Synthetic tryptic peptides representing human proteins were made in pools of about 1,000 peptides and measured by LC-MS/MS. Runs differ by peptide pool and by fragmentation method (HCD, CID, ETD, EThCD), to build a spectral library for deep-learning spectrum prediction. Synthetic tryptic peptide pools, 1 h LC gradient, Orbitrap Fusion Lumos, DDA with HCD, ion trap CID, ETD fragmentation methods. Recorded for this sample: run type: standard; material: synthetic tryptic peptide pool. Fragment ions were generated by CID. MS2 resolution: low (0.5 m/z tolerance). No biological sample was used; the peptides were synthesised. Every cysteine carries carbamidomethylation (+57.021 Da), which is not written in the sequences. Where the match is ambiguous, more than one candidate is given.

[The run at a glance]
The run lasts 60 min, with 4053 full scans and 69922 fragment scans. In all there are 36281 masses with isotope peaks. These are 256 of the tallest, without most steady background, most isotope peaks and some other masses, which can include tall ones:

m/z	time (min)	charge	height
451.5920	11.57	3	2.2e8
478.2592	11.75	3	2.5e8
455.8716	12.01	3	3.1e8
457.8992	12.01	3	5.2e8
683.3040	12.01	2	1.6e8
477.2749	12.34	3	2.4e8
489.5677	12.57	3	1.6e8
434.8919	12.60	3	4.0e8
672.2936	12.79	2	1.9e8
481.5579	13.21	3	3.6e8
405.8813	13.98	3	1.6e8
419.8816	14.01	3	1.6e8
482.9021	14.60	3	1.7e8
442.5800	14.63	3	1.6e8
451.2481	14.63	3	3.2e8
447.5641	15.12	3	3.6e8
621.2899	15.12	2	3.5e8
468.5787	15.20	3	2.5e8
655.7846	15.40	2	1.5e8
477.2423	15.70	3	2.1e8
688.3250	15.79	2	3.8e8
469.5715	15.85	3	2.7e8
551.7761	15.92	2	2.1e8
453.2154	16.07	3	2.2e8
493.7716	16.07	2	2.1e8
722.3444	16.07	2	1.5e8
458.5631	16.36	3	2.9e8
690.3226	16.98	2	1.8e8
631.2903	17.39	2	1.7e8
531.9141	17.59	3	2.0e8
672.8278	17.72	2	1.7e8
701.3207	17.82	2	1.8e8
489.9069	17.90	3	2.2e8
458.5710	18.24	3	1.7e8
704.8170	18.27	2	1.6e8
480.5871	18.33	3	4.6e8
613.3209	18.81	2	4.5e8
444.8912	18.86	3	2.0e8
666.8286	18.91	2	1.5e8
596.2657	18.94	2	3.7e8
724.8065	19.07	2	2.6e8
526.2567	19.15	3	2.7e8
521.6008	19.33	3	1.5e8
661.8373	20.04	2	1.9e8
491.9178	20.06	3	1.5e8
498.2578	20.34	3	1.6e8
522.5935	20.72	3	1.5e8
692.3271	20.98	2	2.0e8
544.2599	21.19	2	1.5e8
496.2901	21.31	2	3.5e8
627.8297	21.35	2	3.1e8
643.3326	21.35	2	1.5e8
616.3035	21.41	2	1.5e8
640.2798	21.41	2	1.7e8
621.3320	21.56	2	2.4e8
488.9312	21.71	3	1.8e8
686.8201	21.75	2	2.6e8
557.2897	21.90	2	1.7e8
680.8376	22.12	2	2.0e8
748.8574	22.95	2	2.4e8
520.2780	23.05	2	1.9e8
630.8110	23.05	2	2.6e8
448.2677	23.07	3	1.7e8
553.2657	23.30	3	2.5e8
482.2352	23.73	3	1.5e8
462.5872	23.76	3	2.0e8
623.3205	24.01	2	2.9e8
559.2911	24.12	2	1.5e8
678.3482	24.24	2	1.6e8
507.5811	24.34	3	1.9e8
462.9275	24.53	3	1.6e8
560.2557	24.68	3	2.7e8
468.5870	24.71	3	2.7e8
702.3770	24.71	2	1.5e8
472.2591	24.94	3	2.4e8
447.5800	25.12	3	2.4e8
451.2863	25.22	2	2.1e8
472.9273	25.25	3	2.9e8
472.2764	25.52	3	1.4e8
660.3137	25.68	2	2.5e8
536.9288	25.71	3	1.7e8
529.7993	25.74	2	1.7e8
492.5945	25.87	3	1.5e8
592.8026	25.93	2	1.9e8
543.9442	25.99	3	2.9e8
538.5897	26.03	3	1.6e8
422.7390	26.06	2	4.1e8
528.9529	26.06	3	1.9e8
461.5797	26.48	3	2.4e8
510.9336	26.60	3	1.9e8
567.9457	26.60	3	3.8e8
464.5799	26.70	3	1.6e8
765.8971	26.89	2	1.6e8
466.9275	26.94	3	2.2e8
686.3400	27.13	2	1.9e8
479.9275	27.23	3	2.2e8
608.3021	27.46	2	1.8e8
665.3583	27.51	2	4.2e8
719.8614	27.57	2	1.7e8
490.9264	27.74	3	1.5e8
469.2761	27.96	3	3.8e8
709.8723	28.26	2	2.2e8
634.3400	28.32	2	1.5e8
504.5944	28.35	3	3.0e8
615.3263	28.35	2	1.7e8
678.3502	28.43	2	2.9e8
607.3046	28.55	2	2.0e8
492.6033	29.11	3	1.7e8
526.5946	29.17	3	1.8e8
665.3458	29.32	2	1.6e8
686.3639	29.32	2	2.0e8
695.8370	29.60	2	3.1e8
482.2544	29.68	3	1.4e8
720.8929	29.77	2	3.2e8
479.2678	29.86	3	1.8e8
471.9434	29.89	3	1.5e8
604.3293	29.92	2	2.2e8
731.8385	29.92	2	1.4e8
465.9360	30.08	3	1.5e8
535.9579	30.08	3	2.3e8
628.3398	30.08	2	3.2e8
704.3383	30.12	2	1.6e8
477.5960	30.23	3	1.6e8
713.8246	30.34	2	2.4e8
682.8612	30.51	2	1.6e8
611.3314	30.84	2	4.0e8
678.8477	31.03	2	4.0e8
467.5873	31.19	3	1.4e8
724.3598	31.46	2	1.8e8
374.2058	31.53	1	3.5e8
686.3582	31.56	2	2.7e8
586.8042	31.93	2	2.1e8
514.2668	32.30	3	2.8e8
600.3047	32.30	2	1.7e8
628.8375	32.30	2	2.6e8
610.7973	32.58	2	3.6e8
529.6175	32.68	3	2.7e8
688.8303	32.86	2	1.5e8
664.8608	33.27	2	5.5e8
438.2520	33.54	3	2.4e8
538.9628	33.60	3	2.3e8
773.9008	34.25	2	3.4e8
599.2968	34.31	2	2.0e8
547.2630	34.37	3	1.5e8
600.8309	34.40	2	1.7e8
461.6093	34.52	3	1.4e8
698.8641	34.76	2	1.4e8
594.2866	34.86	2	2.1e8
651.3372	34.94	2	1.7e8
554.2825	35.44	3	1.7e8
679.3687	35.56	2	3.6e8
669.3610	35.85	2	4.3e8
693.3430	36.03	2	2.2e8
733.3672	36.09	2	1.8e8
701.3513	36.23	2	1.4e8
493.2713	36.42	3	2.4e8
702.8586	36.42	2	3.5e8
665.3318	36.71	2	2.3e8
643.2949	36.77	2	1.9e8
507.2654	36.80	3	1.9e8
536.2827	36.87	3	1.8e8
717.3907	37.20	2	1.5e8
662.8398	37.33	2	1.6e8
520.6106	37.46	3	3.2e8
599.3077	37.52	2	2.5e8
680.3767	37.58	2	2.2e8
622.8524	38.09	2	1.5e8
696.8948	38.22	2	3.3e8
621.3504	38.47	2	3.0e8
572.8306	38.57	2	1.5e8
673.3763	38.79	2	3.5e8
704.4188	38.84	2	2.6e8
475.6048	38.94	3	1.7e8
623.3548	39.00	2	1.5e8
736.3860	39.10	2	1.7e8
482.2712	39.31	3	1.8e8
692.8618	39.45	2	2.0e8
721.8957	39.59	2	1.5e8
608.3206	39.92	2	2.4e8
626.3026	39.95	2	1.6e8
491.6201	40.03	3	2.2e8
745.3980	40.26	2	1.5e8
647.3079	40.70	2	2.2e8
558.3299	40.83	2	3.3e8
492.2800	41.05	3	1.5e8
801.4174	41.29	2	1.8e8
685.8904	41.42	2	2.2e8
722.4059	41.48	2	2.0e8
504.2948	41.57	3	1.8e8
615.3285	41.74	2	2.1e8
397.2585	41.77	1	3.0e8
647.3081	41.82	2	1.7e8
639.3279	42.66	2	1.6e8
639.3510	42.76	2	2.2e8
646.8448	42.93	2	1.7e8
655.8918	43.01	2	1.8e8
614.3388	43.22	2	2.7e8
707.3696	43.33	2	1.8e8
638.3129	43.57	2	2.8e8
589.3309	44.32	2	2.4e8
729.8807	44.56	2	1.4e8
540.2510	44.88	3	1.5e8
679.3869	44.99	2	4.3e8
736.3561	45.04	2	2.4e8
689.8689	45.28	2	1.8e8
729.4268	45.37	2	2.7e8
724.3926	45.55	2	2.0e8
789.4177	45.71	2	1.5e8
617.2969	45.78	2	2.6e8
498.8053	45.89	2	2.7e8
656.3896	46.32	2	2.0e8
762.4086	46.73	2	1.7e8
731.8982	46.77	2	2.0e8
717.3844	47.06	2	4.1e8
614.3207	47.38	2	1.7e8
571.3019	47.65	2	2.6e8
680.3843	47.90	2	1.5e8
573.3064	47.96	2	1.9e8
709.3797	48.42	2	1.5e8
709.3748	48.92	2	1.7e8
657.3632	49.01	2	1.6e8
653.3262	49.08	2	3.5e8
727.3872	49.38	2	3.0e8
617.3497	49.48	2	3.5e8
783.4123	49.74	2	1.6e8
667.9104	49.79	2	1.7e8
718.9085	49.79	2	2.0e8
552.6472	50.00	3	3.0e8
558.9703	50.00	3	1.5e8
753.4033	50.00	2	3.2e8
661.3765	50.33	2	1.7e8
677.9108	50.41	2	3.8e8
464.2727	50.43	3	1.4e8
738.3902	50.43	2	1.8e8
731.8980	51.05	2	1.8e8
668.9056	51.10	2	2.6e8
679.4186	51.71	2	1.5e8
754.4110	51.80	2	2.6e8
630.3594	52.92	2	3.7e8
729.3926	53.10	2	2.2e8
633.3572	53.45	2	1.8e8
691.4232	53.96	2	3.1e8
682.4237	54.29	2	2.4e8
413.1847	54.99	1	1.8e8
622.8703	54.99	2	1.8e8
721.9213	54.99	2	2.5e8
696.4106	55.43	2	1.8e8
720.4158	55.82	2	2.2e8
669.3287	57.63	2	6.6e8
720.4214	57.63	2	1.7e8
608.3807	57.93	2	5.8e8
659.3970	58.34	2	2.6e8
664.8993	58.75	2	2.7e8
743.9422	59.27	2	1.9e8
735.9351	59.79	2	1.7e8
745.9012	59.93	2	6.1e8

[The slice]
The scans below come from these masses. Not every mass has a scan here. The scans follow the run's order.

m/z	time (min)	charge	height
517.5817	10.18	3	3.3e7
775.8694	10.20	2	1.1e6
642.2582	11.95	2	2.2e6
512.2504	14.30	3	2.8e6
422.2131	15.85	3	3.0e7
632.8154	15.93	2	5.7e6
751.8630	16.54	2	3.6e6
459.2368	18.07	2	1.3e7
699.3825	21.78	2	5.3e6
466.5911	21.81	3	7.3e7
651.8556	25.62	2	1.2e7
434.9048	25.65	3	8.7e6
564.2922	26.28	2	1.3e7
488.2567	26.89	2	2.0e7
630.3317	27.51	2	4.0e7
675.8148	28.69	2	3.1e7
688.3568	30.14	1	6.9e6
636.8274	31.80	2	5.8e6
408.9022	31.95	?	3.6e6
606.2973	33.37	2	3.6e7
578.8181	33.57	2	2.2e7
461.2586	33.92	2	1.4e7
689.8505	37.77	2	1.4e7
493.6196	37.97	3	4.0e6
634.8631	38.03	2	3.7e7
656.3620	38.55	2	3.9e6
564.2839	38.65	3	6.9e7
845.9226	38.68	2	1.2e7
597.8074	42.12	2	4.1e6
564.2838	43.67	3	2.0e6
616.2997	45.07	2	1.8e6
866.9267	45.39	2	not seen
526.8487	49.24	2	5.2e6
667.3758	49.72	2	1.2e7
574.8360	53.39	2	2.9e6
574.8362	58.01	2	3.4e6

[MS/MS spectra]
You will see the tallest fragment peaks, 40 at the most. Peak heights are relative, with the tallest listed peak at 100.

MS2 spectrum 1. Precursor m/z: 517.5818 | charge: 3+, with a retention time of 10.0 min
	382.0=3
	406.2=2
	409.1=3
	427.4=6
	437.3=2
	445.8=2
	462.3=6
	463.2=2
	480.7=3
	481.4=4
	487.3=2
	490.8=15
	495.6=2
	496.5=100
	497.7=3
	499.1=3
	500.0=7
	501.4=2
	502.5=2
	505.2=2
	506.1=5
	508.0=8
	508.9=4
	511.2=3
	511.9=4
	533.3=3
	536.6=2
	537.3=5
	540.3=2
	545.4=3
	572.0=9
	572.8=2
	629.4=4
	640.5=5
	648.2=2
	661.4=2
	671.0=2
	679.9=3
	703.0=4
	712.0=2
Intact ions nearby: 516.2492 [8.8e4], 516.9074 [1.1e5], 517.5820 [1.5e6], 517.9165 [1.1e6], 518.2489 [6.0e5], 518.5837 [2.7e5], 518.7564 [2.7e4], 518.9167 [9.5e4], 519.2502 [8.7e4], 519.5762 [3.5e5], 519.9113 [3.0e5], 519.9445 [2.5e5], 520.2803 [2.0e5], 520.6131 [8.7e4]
Labelled peaks: {"409.1": "b3", "462.3": "y4", "463.2": "y4 M+1", "508.0": "y9(2+)", "533.3": "y5", "537.3": "b4", "572.0": "y10(2+)", "661.4": "y6"}
Call: (pyro)-QCHKPQQQAPAM(ox)K
Reliability: 0.99

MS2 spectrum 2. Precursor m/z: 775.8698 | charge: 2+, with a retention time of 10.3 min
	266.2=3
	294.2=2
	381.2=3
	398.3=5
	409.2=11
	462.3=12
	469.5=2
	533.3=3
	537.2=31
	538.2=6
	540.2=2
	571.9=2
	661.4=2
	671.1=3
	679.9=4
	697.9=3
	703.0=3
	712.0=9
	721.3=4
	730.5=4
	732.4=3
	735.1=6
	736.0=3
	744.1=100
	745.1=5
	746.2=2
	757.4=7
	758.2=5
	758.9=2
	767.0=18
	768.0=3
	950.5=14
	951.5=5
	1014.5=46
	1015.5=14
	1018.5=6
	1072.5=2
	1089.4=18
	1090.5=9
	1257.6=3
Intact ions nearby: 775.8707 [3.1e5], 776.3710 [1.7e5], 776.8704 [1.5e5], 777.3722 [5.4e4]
The same neutral mass as scan 1, in a different charge state and at about the same time. Recurring here: that scan's b3, b4, y4, y5, y6 and y10(2+).
Labelled peaks: {"294.2": "y2", "381.2": "a3", "409.2": "b3", "462.3": "y4", "533.3": "y5", "537.2": "b4", "538.2": "b4 M+1", "571.9": "y10(2+)", "661.4": "y6", "767.0": "precursor-18(2+)", "1014.5": "y9", "1015.5": "y9 M+1", "1018.5": "b8", "1072.5": "b9-17", "1089.4": "b9", "1090.5": "b9 M+1", "1257.6": "b11"}
Call: (pyro)-QCHKPQQQAPAM(ox)K
Reliability: 0.99

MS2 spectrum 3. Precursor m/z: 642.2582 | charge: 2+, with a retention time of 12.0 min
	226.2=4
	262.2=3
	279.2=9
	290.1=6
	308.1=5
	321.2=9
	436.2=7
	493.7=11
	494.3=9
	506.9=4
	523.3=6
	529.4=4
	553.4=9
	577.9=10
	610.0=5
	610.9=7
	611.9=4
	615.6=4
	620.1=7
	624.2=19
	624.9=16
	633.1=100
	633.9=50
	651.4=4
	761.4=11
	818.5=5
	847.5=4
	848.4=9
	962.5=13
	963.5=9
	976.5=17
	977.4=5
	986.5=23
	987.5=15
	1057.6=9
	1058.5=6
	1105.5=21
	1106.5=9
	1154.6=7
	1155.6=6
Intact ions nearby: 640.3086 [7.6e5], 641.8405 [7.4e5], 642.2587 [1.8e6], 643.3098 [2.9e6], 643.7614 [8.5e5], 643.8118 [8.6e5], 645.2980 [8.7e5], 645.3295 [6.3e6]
Labelled peaks: {"290.1": "y2-18", "308.1": "y2", "436.2": "y3", "523.3": "y4", "553.4": "b9(2+)", "633.1": "precursor-18(2+)", "761.4": "b6", "848.4": "b7", "976.5": "b8", "977.4": "b8 M+1", "1105.5": "b9", "1106.5": "b9 M+1"}
Call: LRSDCESQEC
Reliability: 0.80

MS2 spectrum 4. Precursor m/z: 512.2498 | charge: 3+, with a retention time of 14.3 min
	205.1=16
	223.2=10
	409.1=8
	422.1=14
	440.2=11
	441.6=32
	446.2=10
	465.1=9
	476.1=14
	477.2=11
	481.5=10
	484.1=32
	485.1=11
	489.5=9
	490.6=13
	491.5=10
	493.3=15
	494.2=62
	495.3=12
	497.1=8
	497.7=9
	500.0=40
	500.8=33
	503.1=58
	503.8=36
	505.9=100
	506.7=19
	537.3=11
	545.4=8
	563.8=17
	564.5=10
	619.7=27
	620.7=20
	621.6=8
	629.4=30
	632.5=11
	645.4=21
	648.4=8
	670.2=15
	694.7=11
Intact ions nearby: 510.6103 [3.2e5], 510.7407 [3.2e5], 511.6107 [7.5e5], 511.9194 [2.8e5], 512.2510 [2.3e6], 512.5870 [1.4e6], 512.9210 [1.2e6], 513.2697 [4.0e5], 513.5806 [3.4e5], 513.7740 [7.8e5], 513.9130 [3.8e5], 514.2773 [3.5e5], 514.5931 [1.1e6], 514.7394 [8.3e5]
Relative to scan 1, the neutral mass is about 16.00 Da lighter. The peaks in common include that scan's b3 and b4. Moved by the same mass, divided by the ion's charge: that scan's y4 to 446.2, y6 to 645.4, y9(2+) to 500.0, y10(2+) to 563.8.
Labelled peaks: {"205.1": "b3(2+)", "409.1": "b3", "446.2": "y4", "500.0": "y9(2+)", "537.3": "b4", "545.4": "b9(2+)", "563.8": "y10(2+)", "629.4": "b11(2+)", "632.5": "y11(2+)", "645.4": "y6", "694.7": "b12(2+)"}
Call: (pyro)-QCHKPQQQAPAMK
Reliability: 0.98

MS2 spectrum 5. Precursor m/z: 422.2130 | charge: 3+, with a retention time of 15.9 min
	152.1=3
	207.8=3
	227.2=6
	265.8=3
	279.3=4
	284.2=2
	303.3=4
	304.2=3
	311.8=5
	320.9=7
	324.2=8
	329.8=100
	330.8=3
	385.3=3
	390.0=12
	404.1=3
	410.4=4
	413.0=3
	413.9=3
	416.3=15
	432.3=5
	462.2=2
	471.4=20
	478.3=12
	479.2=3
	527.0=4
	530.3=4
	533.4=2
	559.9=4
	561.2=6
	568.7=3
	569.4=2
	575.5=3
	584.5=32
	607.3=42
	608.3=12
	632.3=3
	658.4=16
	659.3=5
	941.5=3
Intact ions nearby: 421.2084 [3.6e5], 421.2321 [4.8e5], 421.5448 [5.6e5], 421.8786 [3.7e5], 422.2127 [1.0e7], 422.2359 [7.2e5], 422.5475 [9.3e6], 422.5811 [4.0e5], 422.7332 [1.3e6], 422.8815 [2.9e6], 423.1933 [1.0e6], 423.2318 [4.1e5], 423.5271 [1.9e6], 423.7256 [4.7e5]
Labelled peaks: {"152.1": "y2(2+)", "303.3": "y2", "324.2": "b3", "329.8": "y5(2+)", "390.0": "y10(3+)", "416.3": "precursor-18(3+)", "432.3": "y3", "471.4": "y8(2+)", "478.3": "b5", "479.2": "b5 M+1", "559.9": "b10(2+)", "561.2": "y4", "584.5": "y10(2+)", "607.3": "b6", "608.3": "b6 M+1", "658.4": "y5", "659.3": "y5 M+1", "941.5": "y8"}
Call: PPEPGEPEERK
Reliability: 0.99

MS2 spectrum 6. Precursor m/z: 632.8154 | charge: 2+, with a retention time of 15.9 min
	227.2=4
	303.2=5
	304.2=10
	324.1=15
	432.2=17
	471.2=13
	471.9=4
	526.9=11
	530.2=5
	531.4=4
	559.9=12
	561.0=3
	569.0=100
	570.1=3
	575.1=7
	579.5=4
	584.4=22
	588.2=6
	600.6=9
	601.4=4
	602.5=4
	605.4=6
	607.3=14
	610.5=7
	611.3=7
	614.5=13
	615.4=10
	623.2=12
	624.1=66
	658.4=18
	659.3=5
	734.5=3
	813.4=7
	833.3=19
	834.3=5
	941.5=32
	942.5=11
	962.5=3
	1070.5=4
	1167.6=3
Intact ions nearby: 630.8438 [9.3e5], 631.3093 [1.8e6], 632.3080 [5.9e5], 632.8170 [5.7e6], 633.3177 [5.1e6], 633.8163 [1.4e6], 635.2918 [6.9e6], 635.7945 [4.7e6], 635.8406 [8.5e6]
The same neutral mass as scan 5, at another charge and at about the same time. Shared peaks include that scan's b6, b10(2+), y2, y3, y5, y8, y8(2+) and y10(2+).
Labelled peaks: {"303.2": "y2", "324.1": "b3", "432.2": "y3", "471.2": "y8(2+)", "526.9": "y9-18(2+)", "559.9": "b10(2+)", "584.4": "y10(2+)", "607.3": "b6", "624.1": "precursor-18(2+)", "658.4": "y5", "659.3": "y5 M+1", "833.3": "b8", "834.3": "b8 M+1", "941.5": "y8", "942.5": "y8 M+1", "962.5": "b9", "1070.5": "y9", "1167.6": "y10"}
Call: PPEPGEPEERK
Reliability: 0.99

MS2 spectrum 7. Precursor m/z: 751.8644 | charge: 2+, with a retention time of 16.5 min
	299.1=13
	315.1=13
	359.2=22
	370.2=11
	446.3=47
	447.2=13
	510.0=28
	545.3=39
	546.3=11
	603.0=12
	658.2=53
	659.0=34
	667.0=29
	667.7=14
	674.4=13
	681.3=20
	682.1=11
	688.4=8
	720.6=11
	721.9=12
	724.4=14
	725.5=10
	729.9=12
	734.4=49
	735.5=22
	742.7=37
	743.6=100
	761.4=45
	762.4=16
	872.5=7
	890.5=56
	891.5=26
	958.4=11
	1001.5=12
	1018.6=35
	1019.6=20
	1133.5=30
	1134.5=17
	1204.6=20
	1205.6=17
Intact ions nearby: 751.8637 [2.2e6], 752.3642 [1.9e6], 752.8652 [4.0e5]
Labelled peaks: {"299.1": "b2", "359.2": "y3", "370.2": "b3", "446.3": "y4", "447.2": "y4 M+1", "510.0": "y9(2+)", "545.3": "y5", "546.3": "y5 M+1", "603.0": "y11(2+)", "667.0": "y12(2+)", "674.4": "y6", "724.4": "b6-18", "742.7": "precursor-18(2+)", "761.4": "y7", "762.4": "y7 M+1", "872.5": "y8-18", "890.5": "y8", "891.5": "y8 M+1", "958.4": "b8", "1001.5": "y9-17", "1018.6": "y9", "1019.6": "y9 M+1", "1133.5": "y10", "1134.5": "y10 M+1", "1204.6": "y11", "1205.6": "y11 M+1"}
Call: (ac)-QQADKESEVSPSR
Reliability: 0.90

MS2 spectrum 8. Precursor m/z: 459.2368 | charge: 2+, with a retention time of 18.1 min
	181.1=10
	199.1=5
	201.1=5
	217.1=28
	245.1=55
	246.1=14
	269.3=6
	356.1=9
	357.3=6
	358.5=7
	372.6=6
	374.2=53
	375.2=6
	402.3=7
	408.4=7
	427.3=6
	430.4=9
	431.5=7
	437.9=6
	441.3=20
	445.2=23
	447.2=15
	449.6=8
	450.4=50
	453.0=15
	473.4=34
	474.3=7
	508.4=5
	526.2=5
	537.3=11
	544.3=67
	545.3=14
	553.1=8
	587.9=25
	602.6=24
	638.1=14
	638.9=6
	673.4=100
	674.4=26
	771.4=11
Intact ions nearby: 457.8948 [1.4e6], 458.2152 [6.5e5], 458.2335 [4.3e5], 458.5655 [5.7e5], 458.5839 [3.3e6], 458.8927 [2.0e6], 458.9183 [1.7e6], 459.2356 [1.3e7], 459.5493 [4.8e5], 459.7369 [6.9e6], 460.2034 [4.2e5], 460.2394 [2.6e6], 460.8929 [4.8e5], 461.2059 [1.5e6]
Labelled peaks: {"217.1": "a2", "245.1": "b2", "356.1": "b3-18", "374.2": "y3 or b3", "427.3": "b4-18", "445.2": "b4", "450.4": "precursor-18(2+)", "473.4": "y4", "474.3": "y4 M+1", "526.2": "b5-18", "544.3": "y5", "545.3": "y5 M+1", "673.4": "y6", "674.4": "y6 M+1", "771.4": "b7"}
Call: DEEAVQVK
Reliability: 0.99

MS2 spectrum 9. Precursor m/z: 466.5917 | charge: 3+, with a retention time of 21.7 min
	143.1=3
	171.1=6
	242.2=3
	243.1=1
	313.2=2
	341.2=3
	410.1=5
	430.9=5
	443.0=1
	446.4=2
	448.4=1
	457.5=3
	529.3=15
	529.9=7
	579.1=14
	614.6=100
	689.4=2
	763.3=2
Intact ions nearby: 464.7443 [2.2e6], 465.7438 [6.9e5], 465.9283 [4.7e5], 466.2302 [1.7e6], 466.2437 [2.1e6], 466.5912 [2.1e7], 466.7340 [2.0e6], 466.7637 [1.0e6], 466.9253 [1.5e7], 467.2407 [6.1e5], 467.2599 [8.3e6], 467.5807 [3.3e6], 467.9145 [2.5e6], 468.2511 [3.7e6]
Labelled peaks: {"143.1": "a2", "171.1": "b2", "242.2": "b3", "341.2": "b4", "410.1": "y11(3+)", "529.3": "y9(2+) or y4-17", "579.1": "y10(2+)", "614.6": "y11(2+)"}
Call: AVAVGRPSNEELR
Reliability: 0.90

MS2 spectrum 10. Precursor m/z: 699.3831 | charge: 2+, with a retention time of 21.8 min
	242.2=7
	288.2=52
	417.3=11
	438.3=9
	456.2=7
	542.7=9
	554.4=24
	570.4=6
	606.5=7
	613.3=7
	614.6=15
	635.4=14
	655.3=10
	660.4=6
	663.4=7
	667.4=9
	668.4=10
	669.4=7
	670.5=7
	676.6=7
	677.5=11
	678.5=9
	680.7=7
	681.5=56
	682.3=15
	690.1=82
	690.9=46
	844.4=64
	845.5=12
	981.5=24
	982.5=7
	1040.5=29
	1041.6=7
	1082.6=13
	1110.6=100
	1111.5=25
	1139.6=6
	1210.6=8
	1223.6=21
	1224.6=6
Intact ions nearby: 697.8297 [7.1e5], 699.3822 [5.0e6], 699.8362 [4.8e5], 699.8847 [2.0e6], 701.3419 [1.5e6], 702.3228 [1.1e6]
Labelled peaks: {"242.2": "b3", "288.2": "y2", "417.3": "y3", "554.4": "b6", "614.6": "y11(2+)", "660.4": "y5", "690.1": "precursor-18(2+)", "844.4": "y7", "845.5": "y7 M+1", "981.5": "b10", "1040.5": "y9-17", "1041.6": "y9-17 M+1", "1082.6": "a11", "1110.6": "b11", "1111.5": "b11 M+1", "1139.6": "y10-17", "1210.6": "y11-17", "1223.6": "b12", "1224.6": "b12 M+1"}
Call: AVAVGRPSNEELR
Reliability: 0.99

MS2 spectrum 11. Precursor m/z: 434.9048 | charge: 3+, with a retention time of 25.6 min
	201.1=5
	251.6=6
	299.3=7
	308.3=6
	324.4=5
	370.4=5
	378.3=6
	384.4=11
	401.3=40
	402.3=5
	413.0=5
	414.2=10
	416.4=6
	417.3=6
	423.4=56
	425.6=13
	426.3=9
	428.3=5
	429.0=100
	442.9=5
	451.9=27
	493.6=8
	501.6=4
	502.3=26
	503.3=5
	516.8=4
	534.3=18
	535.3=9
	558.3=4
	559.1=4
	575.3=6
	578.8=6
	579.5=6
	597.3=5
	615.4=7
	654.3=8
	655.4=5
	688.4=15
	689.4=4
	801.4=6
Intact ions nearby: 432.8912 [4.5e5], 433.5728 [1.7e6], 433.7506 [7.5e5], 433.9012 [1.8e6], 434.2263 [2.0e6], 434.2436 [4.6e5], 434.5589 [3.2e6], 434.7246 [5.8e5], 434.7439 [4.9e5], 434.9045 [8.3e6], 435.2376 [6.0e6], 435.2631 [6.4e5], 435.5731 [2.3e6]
Labelled peaks: {"201.1": "y3(2+)", "251.6": "y4(2+)", "308.3": "y5(2+)", "401.3": "y3 or b7(2+)", "429.0": "precursor-18(3+)", "451.9": "b8(2+)", "502.3": "y4", "503.3": "y4 M+1", "558.3": "b5-17", "575.3": "b5", "615.4": "y5", "688.4": "b6", "689.4": "b6 M+1", "801.4": "b7"}
Call: KSEETLLTPER
Reliability: 0.80

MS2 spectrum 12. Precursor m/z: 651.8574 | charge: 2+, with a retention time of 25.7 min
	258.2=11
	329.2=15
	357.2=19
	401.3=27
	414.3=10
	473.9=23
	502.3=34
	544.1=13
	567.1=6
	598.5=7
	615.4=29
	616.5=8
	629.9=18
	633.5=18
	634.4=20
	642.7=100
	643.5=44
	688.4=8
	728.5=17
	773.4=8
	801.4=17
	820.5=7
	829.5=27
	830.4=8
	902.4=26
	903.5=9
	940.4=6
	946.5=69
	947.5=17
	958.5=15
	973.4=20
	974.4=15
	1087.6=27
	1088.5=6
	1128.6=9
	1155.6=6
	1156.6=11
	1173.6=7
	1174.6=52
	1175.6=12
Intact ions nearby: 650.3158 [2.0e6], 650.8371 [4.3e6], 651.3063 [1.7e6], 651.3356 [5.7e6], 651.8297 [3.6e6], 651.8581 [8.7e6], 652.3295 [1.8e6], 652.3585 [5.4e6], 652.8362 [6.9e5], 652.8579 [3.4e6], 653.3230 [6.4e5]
Labelled peaks: {"401.3": "y3", "502.3": "y4", "615.4": "y5", "616.5": "y5 M+1", "642.7": "precursor-18(2+)", "688.4": "b6", "728.5": "y6", "773.4": "a7", "801.4": "b7", "829.5": "y7", "830.4": "y7 M+1", "902.4": "b8", "903.5": "b8 M+1", "940.4": "y8-18", "958.5": "y8", "1087.6": "y9", "1088.5": "y9 M+1", "1128.6": "b10", "1156.6": "y10-18", "1174.6": "y10", "1175.6": "y10 M+1"}
Call: KSEETLLTPER
Reliability: 0.90

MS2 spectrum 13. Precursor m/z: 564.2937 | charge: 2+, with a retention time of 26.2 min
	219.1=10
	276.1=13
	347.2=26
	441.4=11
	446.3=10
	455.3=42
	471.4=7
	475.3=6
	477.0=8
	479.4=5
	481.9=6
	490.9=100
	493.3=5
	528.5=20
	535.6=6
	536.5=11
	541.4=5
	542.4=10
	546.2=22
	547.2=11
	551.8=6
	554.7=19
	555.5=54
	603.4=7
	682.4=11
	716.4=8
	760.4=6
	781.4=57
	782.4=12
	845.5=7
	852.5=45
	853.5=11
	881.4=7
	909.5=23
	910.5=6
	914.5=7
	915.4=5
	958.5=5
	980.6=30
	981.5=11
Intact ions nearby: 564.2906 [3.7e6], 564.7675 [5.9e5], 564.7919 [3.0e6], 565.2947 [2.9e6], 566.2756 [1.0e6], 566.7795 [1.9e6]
Labelled peaks: {"219.1": "y2", "276.1": "y3", "347.2": "y4", "446.3": "y5", "455.3": "b9(2+)", "490.9": "b10(2+)", "555.5": "precursor-18(2+)", "682.4": "b6", "781.4": "b7", "782.4": "b7 M+1", "852.5": "b8", "853.5": "b8 M+1", "881.4": "a9", "909.5": "b9", "910.5": "b9 M+1", "980.6": "b10", "981.5": "b10 M+1"}
Call: RPLDEAVAGAE
Reliability: 0.99

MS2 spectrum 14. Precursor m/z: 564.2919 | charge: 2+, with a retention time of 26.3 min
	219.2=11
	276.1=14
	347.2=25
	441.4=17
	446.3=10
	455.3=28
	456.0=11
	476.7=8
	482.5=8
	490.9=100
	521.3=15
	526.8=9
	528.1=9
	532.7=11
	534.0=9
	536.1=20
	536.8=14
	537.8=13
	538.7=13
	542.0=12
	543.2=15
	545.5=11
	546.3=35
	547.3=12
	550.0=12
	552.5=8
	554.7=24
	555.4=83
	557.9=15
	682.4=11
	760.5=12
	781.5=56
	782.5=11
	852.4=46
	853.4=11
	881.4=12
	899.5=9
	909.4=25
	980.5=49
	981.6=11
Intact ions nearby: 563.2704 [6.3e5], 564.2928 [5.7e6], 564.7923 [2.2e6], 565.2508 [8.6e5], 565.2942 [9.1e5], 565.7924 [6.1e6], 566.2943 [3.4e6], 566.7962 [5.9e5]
The same precursor as scan 13 and at about the same time. The peaks in common include that scan's b9, b9(2+), b10, b10(2+), y2, y3, y4 and y5.
Labelled peaks: {"219.2": "y2", "276.1": "y3", "347.2": "y4", "446.3": "y5", "455.3": "b9(2+)", "490.9": "b10(2+)", "555.4": "precursor-18(2+)", "682.4": "b6", "781.5": "b7", "782.5": "b7 M+1", "852.4": "b8", "853.4": "b8 M+1", "881.4": "a9", "909.4": "b9", "980.5": "b10", "981.6": "b10 M+1"}
Call: RPLDEAVAGAE
Reliability: 0.99

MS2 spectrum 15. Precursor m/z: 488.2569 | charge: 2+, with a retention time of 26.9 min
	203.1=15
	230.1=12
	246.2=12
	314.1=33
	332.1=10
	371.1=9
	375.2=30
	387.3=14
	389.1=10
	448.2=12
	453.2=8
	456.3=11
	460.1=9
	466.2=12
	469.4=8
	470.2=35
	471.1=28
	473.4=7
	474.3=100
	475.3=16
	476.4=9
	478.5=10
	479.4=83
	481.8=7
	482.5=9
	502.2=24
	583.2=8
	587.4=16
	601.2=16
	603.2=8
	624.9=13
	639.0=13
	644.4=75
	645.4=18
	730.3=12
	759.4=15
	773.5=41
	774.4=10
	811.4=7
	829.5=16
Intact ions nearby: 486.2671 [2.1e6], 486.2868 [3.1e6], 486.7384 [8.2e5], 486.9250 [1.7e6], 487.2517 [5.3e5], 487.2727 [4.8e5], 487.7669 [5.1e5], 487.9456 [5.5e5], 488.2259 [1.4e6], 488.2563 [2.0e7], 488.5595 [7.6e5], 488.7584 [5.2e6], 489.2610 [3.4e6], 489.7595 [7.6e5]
Labelled peaks: {"203.1": "b2", "246.2": "y2", "314.1": "b3-18", "332.1": "b3", "371.1": "b4-18", "375.2": "y3", "387.3": "y7(2+)", "389.1": "b4", "456.3": "y4-18", "474.3": "y4", "475.3": "y4 M+1", "479.4": "precursor-18(2+)", "502.2": "b5", "583.2": "b6-18", "587.4": "y5", "601.2": "b6", "644.4": "y6", "645.4": "y6 M+1", "730.3": "b7", "773.5": "y7", "774.4": "y7 M+1", "811.4": "b8-18", "829.5": "b8"}
Call: DSEGIVEVK
Reliability: 0.99

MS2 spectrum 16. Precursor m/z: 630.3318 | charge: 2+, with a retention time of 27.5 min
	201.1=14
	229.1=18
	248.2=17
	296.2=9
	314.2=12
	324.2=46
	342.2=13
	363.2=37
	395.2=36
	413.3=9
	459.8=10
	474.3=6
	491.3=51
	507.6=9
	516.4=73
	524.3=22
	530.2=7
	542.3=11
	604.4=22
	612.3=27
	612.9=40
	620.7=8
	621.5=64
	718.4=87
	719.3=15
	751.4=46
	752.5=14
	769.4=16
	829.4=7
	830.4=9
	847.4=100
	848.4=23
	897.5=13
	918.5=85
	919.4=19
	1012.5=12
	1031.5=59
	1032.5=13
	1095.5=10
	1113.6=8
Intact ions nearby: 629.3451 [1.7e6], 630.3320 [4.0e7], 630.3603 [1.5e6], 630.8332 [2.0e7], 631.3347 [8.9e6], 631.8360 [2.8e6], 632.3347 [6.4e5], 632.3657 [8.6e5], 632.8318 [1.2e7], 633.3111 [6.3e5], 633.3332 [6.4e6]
Labelled peaks: {"201.1": "a2", "229.1": "b2", "248.2": "y2", "314.2": "a3", "324.2": "b3-18", "342.2": "b3", "363.2": "y3", "395.2": "b4-18", "413.3": "b4", "459.8": "y8(2+)", "474.3": "y4-17", "491.3": "y4", "516.4": "y9(2+)", "524.3": "b5-18", "542.3": "b5", "604.4": "y5", "621.5": "precursor-18(2+)", "718.4": "y6", "719.3": "y6 M+1", "751.4": "b7-18", "752.5": "b7-18 M+1", "769.4": "b7", "829.4": "y7-18", "830.4": "y7-17", "847.4": "y7", "848.4": "y7 M+1", "897.5": "b8", "918.5": "y8", "919.4": "y8 M+1", "1012.5": "b9", "1031.5": "y9", "1032.5": "y9 M+1", "1095.5": "b10-18"}
Call: EVLAENIQDTK
Reliability: 0.99

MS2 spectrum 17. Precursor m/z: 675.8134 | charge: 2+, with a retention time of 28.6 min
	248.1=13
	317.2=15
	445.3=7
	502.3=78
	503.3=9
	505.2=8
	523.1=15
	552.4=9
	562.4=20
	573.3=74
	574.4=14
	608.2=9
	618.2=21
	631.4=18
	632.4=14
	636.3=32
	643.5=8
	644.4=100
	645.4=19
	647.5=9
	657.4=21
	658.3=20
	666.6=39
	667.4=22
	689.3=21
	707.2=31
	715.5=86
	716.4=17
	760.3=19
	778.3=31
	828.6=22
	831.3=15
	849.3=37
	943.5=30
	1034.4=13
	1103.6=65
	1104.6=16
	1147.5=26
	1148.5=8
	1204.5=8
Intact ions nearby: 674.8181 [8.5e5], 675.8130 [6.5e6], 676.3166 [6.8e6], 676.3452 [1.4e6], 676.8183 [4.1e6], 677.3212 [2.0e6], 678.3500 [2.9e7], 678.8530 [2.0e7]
Labelled peaks: {"248.1": "b2", "317.2": "y3", "445.3": "y4", "502.3": "y5", "503.3": "y5 M+1", "505.2": "b4-18", "523.1": "b4", "552.4": "y11(2+)", "573.3": "y6", "574.4": "y6 M+1", "608.2": "a5", "618.2": "b5-18", "636.3": "b5", "644.4": "y7", "645.4": "y7 M+1", "666.6": "precursor-18(2+)", "689.3": "b6-18", "707.2": "b6", "715.5": "y8", "716.4": "y8 M+1", "760.3": "b7-18", "778.3": "b7", "828.6": "y9", "831.3": "b8-18", "849.3": "b8", "943.5": "y10", "1034.4": "b10", "1103.6": "y11", "1104.6": "y11 M+1", "1147.5": "b11", "1148.5": "b11 M+1", "1204.5": "b12"}
Call: SCCDLAAAGQLGK
Reliability: 0.99

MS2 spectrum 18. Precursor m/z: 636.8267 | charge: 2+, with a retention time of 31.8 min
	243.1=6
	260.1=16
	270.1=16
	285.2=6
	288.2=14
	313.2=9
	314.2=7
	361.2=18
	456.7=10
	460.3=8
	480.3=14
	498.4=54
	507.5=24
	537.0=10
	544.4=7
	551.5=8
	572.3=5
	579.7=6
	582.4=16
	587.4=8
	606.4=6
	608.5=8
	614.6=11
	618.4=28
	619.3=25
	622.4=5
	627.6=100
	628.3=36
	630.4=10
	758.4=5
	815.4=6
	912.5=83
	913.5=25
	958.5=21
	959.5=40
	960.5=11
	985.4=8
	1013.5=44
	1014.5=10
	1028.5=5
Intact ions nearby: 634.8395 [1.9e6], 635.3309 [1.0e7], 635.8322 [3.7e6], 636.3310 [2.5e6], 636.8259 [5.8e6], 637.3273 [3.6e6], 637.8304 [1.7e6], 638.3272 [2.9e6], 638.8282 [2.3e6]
Labelled peaks: {"243.1": "b2-17", "260.1": "b2", "270.1": "y2-18", "288.2": "y2", "361.2": "b3", "456.7": "y9(2+)", "460.3": "y4", "498.4": "y10-18(2+)", "507.5": "y10(2+)", "587.4": "y11(2+)", "627.6": "precursor-18(2+)", "630.4": "y6", "758.4": "y7", "815.4": "y8", "912.5": "y9", "913.5": "y9 M+1", "985.4": "b10", "1013.5": "y10", "1014.5": "y10 M+1"}
Call: VCTPGQGLGDLR
Reliability: 0.99

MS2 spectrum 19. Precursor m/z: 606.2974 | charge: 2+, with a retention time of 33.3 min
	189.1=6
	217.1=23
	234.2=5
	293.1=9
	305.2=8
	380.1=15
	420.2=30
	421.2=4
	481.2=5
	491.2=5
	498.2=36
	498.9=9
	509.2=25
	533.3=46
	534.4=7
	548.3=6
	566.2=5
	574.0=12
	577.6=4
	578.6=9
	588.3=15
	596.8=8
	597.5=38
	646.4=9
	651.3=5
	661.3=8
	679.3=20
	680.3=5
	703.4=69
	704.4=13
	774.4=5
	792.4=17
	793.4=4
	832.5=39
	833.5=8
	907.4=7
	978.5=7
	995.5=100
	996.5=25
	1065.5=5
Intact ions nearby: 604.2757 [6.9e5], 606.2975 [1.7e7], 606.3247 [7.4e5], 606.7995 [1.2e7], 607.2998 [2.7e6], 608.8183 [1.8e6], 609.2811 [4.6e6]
Labelled peaks: {"189.1": "a2", "217.1": "b2", "234.2": "y2", "305.2": "y3", "380.1": "b3", "420.2": "y4", "421.2": "y4 M+1", "481.2": "a4", "491.2": "b4-18", "498.2": "y9(2+)", "509.2": "b4", "533.3": "y5", "534.4": "y5 M+1", "548.3": "b5-18", "566.2": "b5", "597.5": "precursor-18(2+)", "646.4": "y6", "651.3": "a6", "661.3": "b6-18", "679.3": "b6", "680.3": "b6 M+1", "703.4": "y7", "704.4": "y7 M+1", "774.4": "b7-18", "792.4": "b7", "793.4": "b7 M+1", "832.5": "y8", "833.5": "y8 M+1", "907.4": "b8", "995.5": "y9", "996.5": "y9 M+1", "1065.5": "b10"}
Call: SEYEGILDASK
Reliability: 0.99

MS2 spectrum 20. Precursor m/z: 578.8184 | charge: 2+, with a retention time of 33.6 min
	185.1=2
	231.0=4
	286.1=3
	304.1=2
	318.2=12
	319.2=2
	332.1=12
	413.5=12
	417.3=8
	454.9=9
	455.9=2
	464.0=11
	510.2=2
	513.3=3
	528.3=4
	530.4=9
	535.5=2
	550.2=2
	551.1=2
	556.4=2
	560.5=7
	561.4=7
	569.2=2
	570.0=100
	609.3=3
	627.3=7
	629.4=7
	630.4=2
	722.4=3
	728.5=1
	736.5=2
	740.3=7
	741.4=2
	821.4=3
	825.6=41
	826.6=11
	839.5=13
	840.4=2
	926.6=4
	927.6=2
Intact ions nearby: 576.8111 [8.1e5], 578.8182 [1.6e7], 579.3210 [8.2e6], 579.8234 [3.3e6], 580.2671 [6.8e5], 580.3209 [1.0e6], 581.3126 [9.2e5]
Labelled peaks: {"231.0": "b2", "304.1": "a3", "318.2": "y3", "332.1": "b3", "413.5": "y8(2+)", "417.3": "y4", "454.9": "y9-18(2+)", "464.0": "y9(2+)", "510.2": "b5-18", "513.3": "y5-17", "528.3": "b5", "530.4": "y5", "570.0": "precursor-18(2+)", "609.3": "b6-18", "627.3": "b6", "629.4": "y6", "630.4": "y6 M+1", "722.4": "b7-18", "740.3": "b7", "741.4": "b7 M+1", "821.4": "b8-18", "825.6": "y8", "826.6": "y8 M+1", "839.5": "b8", "840.4": "b8 M+1", "926.6": "y9", "927.6": "y9 M+1"}
Call: DDTPVVLVGNK
Reliability: 0.99

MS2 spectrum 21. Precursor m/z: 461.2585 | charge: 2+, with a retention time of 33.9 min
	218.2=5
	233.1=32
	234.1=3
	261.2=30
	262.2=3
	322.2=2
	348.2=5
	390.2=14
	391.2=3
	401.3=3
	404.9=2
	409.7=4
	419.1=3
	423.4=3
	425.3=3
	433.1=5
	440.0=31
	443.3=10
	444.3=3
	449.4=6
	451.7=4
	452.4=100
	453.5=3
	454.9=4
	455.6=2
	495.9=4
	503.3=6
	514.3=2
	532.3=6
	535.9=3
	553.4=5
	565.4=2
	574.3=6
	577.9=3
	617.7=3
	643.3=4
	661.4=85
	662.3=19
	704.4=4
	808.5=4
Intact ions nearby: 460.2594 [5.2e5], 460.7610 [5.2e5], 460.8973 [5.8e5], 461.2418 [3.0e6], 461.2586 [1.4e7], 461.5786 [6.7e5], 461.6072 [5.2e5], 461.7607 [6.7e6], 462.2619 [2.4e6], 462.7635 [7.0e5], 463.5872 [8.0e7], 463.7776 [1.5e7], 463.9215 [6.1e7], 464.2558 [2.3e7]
Labelled peaks: {"218.2": "y2", "233.1": "a2", "261.2": "b2", "348.2": "b3", "390.2": "y4", "401.3": "b4-18", "452.4": "precursor-18(2+)", "503.3": "y5", "514.3": "b5-18", "532.3": "b5", "574.3": "y6", "643.3": "y7-18", "661.4": "y7", "662.3": "y7 M+1", "704.4": "b7", "808.5": "y8"}
Call: LFSALGDAK
Reliability: 0.99

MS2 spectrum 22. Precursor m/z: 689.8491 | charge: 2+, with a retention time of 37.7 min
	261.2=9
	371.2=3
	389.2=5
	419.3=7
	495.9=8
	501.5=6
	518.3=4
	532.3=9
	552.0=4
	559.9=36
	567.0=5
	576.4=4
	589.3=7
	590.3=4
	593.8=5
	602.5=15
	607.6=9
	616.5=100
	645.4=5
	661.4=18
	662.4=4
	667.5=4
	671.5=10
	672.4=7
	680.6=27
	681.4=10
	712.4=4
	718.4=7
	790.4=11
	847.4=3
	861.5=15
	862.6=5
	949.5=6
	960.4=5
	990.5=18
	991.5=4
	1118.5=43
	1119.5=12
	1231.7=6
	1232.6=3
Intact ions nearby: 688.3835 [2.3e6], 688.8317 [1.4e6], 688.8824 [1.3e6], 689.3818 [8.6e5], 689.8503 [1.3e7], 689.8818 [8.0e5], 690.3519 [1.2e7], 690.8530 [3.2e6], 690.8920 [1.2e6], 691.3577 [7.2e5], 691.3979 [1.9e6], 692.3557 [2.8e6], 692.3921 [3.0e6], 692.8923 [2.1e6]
Labelled peaks: {"261.2": "y2", "371.2": "y3-18", "389.2": "y3", "419.3": "b3", "495.9": "b8(2+)", "518.3": "y4", "532.3": "b4", "559.9": "b9(2+)", "589.3": "y5", "607.6": "b10-18(2+)", "616.5": "b10(2+)", "661.4": "b5", "662.4": "b5 M+1", "680.6": "precursor-18(2+)", "718.4": "y6", "790.4": "b6", "847.4": "y7", "861.5": "b7", "862.6": "b7 M+1", "960.4": "y8", "990.5": "b8", "991.5": "b8 M+1", "1118.5": "b9", "1119.5": "b9 M+1", "1231.7": "b10", "1232.6": "b10 M+1"}
Call: RYVLEEAEQLE
Reliability: 0.99

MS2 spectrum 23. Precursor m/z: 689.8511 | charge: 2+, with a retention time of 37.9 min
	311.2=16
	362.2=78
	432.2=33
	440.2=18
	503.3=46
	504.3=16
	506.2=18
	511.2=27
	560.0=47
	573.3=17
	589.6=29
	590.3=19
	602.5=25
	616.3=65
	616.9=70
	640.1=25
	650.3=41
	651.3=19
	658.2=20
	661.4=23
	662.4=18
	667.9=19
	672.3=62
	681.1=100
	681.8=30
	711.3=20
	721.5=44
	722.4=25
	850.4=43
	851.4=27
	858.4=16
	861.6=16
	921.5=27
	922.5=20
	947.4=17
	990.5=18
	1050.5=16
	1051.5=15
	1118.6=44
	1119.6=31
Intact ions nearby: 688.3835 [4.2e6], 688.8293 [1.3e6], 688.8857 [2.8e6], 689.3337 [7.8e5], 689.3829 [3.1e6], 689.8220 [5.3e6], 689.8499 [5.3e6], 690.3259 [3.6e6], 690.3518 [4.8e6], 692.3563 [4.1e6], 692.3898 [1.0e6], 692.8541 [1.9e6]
The same precursor as scan 22 and at about the same time. Recurring here: scan 22's b5, b7, b8, b9, b9(2+), b10(2+) and y5.
Labelled peaks: {"560.0": "b9(2+)", "589.6": "y5", "616.3": "b10(2+)", "661.4": "b5", "681.1": "precursor-18(2+)", "861.6": "b7", "990.5": "b8", "1118.6": "b9", "1119.6": "b9 M+1"}
Call: RYVLEEAEQLE
Reliability: 0.99

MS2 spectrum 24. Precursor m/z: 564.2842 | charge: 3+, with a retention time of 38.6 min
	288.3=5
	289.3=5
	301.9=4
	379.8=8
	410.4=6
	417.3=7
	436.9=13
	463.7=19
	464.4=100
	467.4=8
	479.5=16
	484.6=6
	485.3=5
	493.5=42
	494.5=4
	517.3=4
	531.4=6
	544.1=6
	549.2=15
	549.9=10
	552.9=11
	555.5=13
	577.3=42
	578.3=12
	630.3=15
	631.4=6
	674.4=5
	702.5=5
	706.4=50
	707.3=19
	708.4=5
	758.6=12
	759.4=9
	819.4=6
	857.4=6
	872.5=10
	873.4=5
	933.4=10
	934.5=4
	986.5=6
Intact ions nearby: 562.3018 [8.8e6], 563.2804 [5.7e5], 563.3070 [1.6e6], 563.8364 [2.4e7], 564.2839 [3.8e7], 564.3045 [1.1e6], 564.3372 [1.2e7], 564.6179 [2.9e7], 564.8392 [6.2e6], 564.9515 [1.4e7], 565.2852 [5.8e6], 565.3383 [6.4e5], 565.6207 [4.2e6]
Labelled peaks: {"288.3": "y2", "379.8": "b6(2+)", "410.4": "y6(2+)", "417.3": "y3", "436.9": "b7(2+)", "467.4": "y7(2+)", "493.5": "b8(2+)", "517.3": "b4", "531.4": "y8(2+)", "549.2": "b9-18(2+) or b9-17(2+)", "577.3": "y4", "578.3": "y4 M+1", "630.3": "b5", "631.4": "b5 M+1", "702.5": "b11(2+)", "706.4": "y5", "707.3": "y5 M+1", "819.4": "y6", "872.5": "b7", "873.4": "b7 M+1", "933.4": "y7", "934.5": "y7 M+1"}
Call: KLDCIQNLECEIR
Reliability: 0.99

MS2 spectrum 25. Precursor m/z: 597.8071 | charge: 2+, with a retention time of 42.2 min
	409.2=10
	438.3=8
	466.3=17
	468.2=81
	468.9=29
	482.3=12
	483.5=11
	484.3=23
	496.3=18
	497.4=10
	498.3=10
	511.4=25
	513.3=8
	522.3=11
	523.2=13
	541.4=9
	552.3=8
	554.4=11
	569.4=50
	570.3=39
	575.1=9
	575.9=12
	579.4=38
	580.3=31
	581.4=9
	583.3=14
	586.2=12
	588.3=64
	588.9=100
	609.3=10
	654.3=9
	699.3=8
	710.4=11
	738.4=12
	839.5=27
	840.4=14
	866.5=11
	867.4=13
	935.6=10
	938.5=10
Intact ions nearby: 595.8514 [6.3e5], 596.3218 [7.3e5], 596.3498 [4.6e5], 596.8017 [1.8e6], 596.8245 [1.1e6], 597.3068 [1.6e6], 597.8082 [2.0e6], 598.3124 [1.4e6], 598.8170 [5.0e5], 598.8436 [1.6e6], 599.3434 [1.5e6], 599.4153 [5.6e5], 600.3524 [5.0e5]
Labelled peaks: {"409.2": "y3", "496.3": "y4", "586.2": "b5", "588.9": "precursor-18(2+)", "609.3": "y5", "699.3": "b6", "738.4": "y6", "867.4": "y7"}
Call: DLVEELSFSR
Reliability: 0.85

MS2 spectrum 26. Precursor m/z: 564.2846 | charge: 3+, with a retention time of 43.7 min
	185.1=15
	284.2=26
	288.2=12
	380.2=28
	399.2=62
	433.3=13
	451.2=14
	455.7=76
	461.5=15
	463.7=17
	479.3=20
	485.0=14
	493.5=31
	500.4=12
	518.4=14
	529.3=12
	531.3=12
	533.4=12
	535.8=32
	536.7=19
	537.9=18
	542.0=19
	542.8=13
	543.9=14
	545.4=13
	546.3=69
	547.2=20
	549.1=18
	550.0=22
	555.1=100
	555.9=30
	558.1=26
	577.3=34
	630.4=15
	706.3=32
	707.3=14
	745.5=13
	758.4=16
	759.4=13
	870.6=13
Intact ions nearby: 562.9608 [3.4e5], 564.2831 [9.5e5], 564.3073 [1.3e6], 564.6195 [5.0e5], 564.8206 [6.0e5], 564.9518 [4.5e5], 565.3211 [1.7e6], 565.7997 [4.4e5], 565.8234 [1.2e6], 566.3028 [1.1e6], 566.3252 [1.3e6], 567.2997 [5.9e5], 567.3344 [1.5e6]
The same precursor as scan 24, but 5 min later. Recurring here: that scan's b5, b8(2+), y2, y4, y5 and y8(2+).
Labelled peaks: {"288.2": "y2", "493.5": "b8(2+)", "531.3": "y8(2+)", "558.1": "b9(2+)", "577.3": "y4", "630.4": "b5", "706.3": "y5", "707.3": "y5 M+1", "758.4": "b6"}
Call: KLDCIQNLECEIR
Reliability: 0.90

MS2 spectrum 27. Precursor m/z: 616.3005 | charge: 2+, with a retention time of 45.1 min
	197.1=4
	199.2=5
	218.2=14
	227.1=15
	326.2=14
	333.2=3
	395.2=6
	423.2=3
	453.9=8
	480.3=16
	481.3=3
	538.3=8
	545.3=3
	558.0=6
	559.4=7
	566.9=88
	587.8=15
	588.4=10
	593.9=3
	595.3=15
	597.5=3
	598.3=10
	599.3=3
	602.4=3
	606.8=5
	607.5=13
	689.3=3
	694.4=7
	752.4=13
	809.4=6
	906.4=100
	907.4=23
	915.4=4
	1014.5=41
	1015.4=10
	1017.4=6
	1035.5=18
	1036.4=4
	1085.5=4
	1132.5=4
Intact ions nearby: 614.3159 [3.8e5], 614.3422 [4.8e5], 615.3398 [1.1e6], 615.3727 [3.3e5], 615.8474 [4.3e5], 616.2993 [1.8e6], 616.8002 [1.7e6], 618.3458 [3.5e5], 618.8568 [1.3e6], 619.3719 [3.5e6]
Labelled peaks: {"197.1": "b2", "218.2": "y2", "326.2": "b3", "333.2": "y3", "395.2": "a4", "423.2": "b4", "453.9": "y8(2+)", "480.3": "y4", "481.3": "y4 M+1", "538.3": "b5", "566.9": "y10(2+)", "595.3": "y5", "607.5": "precursor-18(2+)", "694.4": "y6", "752.4": "b7", "809.4": "y7", "906.4": "y8", "907.4": "y8 M+1", "1014.5": "b9", "1015.4": "b9 M+1", "1017.4": "y9-18", "1035.5": "y9", "1036.4": "y9 M+1", "1085.5": "b10", "1132.5": "y10"}
Call: VPEPDVDFDAK
Reliability: 0.99

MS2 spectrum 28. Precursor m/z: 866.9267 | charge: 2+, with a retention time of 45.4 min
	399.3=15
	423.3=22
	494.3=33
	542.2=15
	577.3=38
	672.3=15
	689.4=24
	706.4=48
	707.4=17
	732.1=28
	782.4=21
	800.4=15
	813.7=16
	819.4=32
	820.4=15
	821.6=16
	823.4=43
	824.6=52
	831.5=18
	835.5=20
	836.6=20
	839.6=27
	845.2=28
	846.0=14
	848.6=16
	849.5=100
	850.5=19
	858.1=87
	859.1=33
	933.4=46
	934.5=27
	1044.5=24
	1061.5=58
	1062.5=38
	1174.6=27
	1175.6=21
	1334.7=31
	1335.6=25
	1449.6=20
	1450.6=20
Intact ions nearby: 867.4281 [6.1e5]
Against scan 26, the neutral mass is about 42.01 Da heavier. The peaks in common include that scan's y4 and y5. Shifted by that mass: that scan's b5 to 672.3, b6 to 800.4.
Labelled peaks: {"399.3": "b3", "542.2": "b4-17", "577.3": "y4", "672.3": "b5", "689.4": "y5-17", "706.4": "y5", "707.4": "y5 M+1", "782.4": "b6-18", "800.4": "b6", "819.4": "y6", "820.4": "y6 M+1", "858.1": "precursor-18(2+)", "933.4": "y7", "934.5": "y7 M+1", "1044.5": "y8-17", "1061.5": "y8", "1062.5": "y8 M+1", "1174.6": "y9", "1175.6": "y9 M+1", "1334.7": "y10", "1335.6": "y10 M+1", "1449.6": "y11", "1450.6": "y11 M+1"}
Call: (ac)-KLDCIQNLECEIR
Reliability: 0.85

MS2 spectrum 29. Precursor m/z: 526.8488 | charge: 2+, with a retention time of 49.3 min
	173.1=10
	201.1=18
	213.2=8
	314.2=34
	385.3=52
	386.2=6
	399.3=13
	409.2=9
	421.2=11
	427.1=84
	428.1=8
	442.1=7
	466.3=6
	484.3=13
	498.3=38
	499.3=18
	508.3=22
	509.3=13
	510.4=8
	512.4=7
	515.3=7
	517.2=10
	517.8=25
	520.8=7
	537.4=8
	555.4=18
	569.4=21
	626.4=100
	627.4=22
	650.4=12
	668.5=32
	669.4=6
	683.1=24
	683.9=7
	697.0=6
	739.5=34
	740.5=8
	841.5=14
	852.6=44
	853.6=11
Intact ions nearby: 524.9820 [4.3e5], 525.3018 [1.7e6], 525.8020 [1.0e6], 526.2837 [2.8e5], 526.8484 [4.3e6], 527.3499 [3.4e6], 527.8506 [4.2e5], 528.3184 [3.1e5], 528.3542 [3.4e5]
Labelled peaks: {"173.1": "a2", "201.1": "b2", "314.2": "b3", "385.3": "y3", "386.2": "y3 M+1", "399.3": "a4", "409.2": "b4-18", "427.1": "y8(2+) or b4", "466.3": "b5-18", "484.3": "b5", "498.3": "y4", "517.8": "precursor-18(2+)", "537.4": "b6-18", "555.4": "b6", "569.4": "y5", "626.4": "y6", "627.4": "y6 M+1", "650.4": "b7-18", "668.5": "b7", "669.4": "b7 M+1", "739.5": "y7", "740.5": "y7 M+1", "852.6": "y8", "853.6": "y8 M+1"}
Call: TVLLGALPLR
Reliability: 0.99

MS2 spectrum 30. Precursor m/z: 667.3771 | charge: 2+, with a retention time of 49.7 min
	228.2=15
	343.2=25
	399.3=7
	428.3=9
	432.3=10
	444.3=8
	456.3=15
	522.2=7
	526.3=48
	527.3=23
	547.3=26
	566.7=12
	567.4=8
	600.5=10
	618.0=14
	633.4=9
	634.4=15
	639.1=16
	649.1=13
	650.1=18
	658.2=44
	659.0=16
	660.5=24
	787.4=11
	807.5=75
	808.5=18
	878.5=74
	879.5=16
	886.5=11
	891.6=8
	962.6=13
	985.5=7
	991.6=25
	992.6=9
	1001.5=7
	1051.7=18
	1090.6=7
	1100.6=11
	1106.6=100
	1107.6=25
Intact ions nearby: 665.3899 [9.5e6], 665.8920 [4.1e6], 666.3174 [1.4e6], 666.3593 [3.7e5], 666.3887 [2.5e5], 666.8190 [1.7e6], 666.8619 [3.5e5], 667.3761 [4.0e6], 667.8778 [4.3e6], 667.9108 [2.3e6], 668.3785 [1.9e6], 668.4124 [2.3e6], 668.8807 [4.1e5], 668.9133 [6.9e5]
Labelled peaks: {"228.2": "b2", "343.2": "b3", "428.3": "a4", "432.3": "y4", "456.3": "b4", "527.3": "b5", "547.3": "y5", "618.0": "y11(2+)", "658.2": "precursor-18(2+)", "660.5": "y6", "787.4": "b7", "807.5": "y7", "808.5": "y7 M+1", "878.5": "y8", "879.5": "y8 M+1", "991.6": "y9", "992.6": "y9 M+1", "1001.5": "b9", "1100.6": "b10", "1106.6": "y10", "1107.6": "y10 M+1"}
Call: VQDLAFLDVVSK
Reliability: 0.99

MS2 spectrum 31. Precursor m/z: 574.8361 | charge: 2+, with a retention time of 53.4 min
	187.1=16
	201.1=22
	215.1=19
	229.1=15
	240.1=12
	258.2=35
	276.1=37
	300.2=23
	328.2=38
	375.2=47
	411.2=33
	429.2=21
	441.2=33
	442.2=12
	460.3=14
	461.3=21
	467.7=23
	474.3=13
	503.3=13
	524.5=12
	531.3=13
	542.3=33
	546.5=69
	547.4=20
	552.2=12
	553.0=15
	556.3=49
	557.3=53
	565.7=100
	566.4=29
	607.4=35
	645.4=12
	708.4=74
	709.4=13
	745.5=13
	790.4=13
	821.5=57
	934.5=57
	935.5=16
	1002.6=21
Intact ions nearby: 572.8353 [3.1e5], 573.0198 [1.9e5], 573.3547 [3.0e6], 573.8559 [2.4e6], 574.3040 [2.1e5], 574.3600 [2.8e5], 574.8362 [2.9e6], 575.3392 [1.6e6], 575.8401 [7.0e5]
Labelled peaks: {"187.1": "a2", "215.1": "b2", "300.2": "a3", "328.2": "b3", "411.2": "y7(2+)", "441.2": "b4", "460.3": "y4", "467.7": "y8(2+)", "542.3": "b5", "565.7": "precursor-18(2+)", "607.4": "y5", "708.4": "y6", "709.4": "y6 M+1", "790.4": "a7", "821.5": "y7", "934.5": "y8", "935.5": "y8 M+1", "1002.6": "b9"}
Call: DVLLTFEALK
Reliability: 0.99

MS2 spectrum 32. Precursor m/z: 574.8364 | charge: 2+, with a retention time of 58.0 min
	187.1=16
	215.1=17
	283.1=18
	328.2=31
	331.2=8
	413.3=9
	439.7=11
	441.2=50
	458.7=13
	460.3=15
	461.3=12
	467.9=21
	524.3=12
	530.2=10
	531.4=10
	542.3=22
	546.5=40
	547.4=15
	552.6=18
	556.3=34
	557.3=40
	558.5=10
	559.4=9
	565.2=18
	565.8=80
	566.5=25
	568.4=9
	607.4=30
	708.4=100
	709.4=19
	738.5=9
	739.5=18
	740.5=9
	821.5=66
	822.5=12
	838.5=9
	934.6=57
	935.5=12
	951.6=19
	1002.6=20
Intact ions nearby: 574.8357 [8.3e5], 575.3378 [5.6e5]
The same precursor as scan 31, but 5 min later. Recurring here: scan 31's b5, b9, y4, y5, y6, y7, y8 and y8(2+).
Labelled peaks: {"187.1": "a2", "215.1": "b2", "328.2": "b3", "331.2": "y3", "413.3": "a4", "441.2": "b4", "460.3": "y4", "467.9": "y8(2+)", "524.3": "b5-18", "542.3": "b5", "565.8": "precursor-18(2+)", "607.4": "y5", "708.4": "y6", "709.4": "y6 M+1", "821.5": "y7", "822.5": "y7 M+1", "934.6": "y8", "935.5": "y8 M+1", "1002.6": "b9"}
Call: DVLLTFEALK
Reliability: 0.99

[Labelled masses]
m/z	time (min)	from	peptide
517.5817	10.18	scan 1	(pyro)-QCHKPQQQAPAM(ox)K
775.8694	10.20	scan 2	(pyro)-QCHKPQQQAPAM(ox)K
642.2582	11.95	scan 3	LRSDCESQEC (uncertain)
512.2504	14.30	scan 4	(pyro)-QCHKPQQQAPAMK
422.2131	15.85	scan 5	PPEPGEPEERK
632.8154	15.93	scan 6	PPEPGEPEERK
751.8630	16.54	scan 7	(ac)-QQADKESEVSPSR
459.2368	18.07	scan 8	DEEAVQVK
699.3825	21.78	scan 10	AVAVGRPSNEELR
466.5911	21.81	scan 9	AVAVGRPSNEELR
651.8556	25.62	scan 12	KSEETLLTPER
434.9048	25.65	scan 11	KSEETLLTPER (uncertain)
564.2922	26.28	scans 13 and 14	RPLDEAVAGAE
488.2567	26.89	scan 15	DSEGIVEVK
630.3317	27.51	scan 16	EVLAENIQDTK
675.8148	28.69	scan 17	SCCDLAAAGQLGK
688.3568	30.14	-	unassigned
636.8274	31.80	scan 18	VCTPGQGLGDLR
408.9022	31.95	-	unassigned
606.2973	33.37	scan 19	SEYEGILDASK
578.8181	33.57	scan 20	DDTPVVLVGNK
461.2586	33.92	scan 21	LFSALGDAK
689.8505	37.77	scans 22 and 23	RYVLEEAEQLE
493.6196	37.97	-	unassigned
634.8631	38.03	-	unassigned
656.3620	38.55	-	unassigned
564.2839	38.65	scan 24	KLDCIQNLECEIR
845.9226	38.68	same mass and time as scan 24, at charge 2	KLDCIQNLECEIR
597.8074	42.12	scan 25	DLVEELSFSR
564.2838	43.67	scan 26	KLDCIQNLECEIR
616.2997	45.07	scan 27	VPEPDVDFDAK
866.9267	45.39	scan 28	(ac)-KLDCIQNLECEIR
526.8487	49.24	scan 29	TVLLGALPLR
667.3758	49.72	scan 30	VQDLAFLDVVSK
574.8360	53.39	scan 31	DVLLTFEALK
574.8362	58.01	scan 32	DVLLTFEALK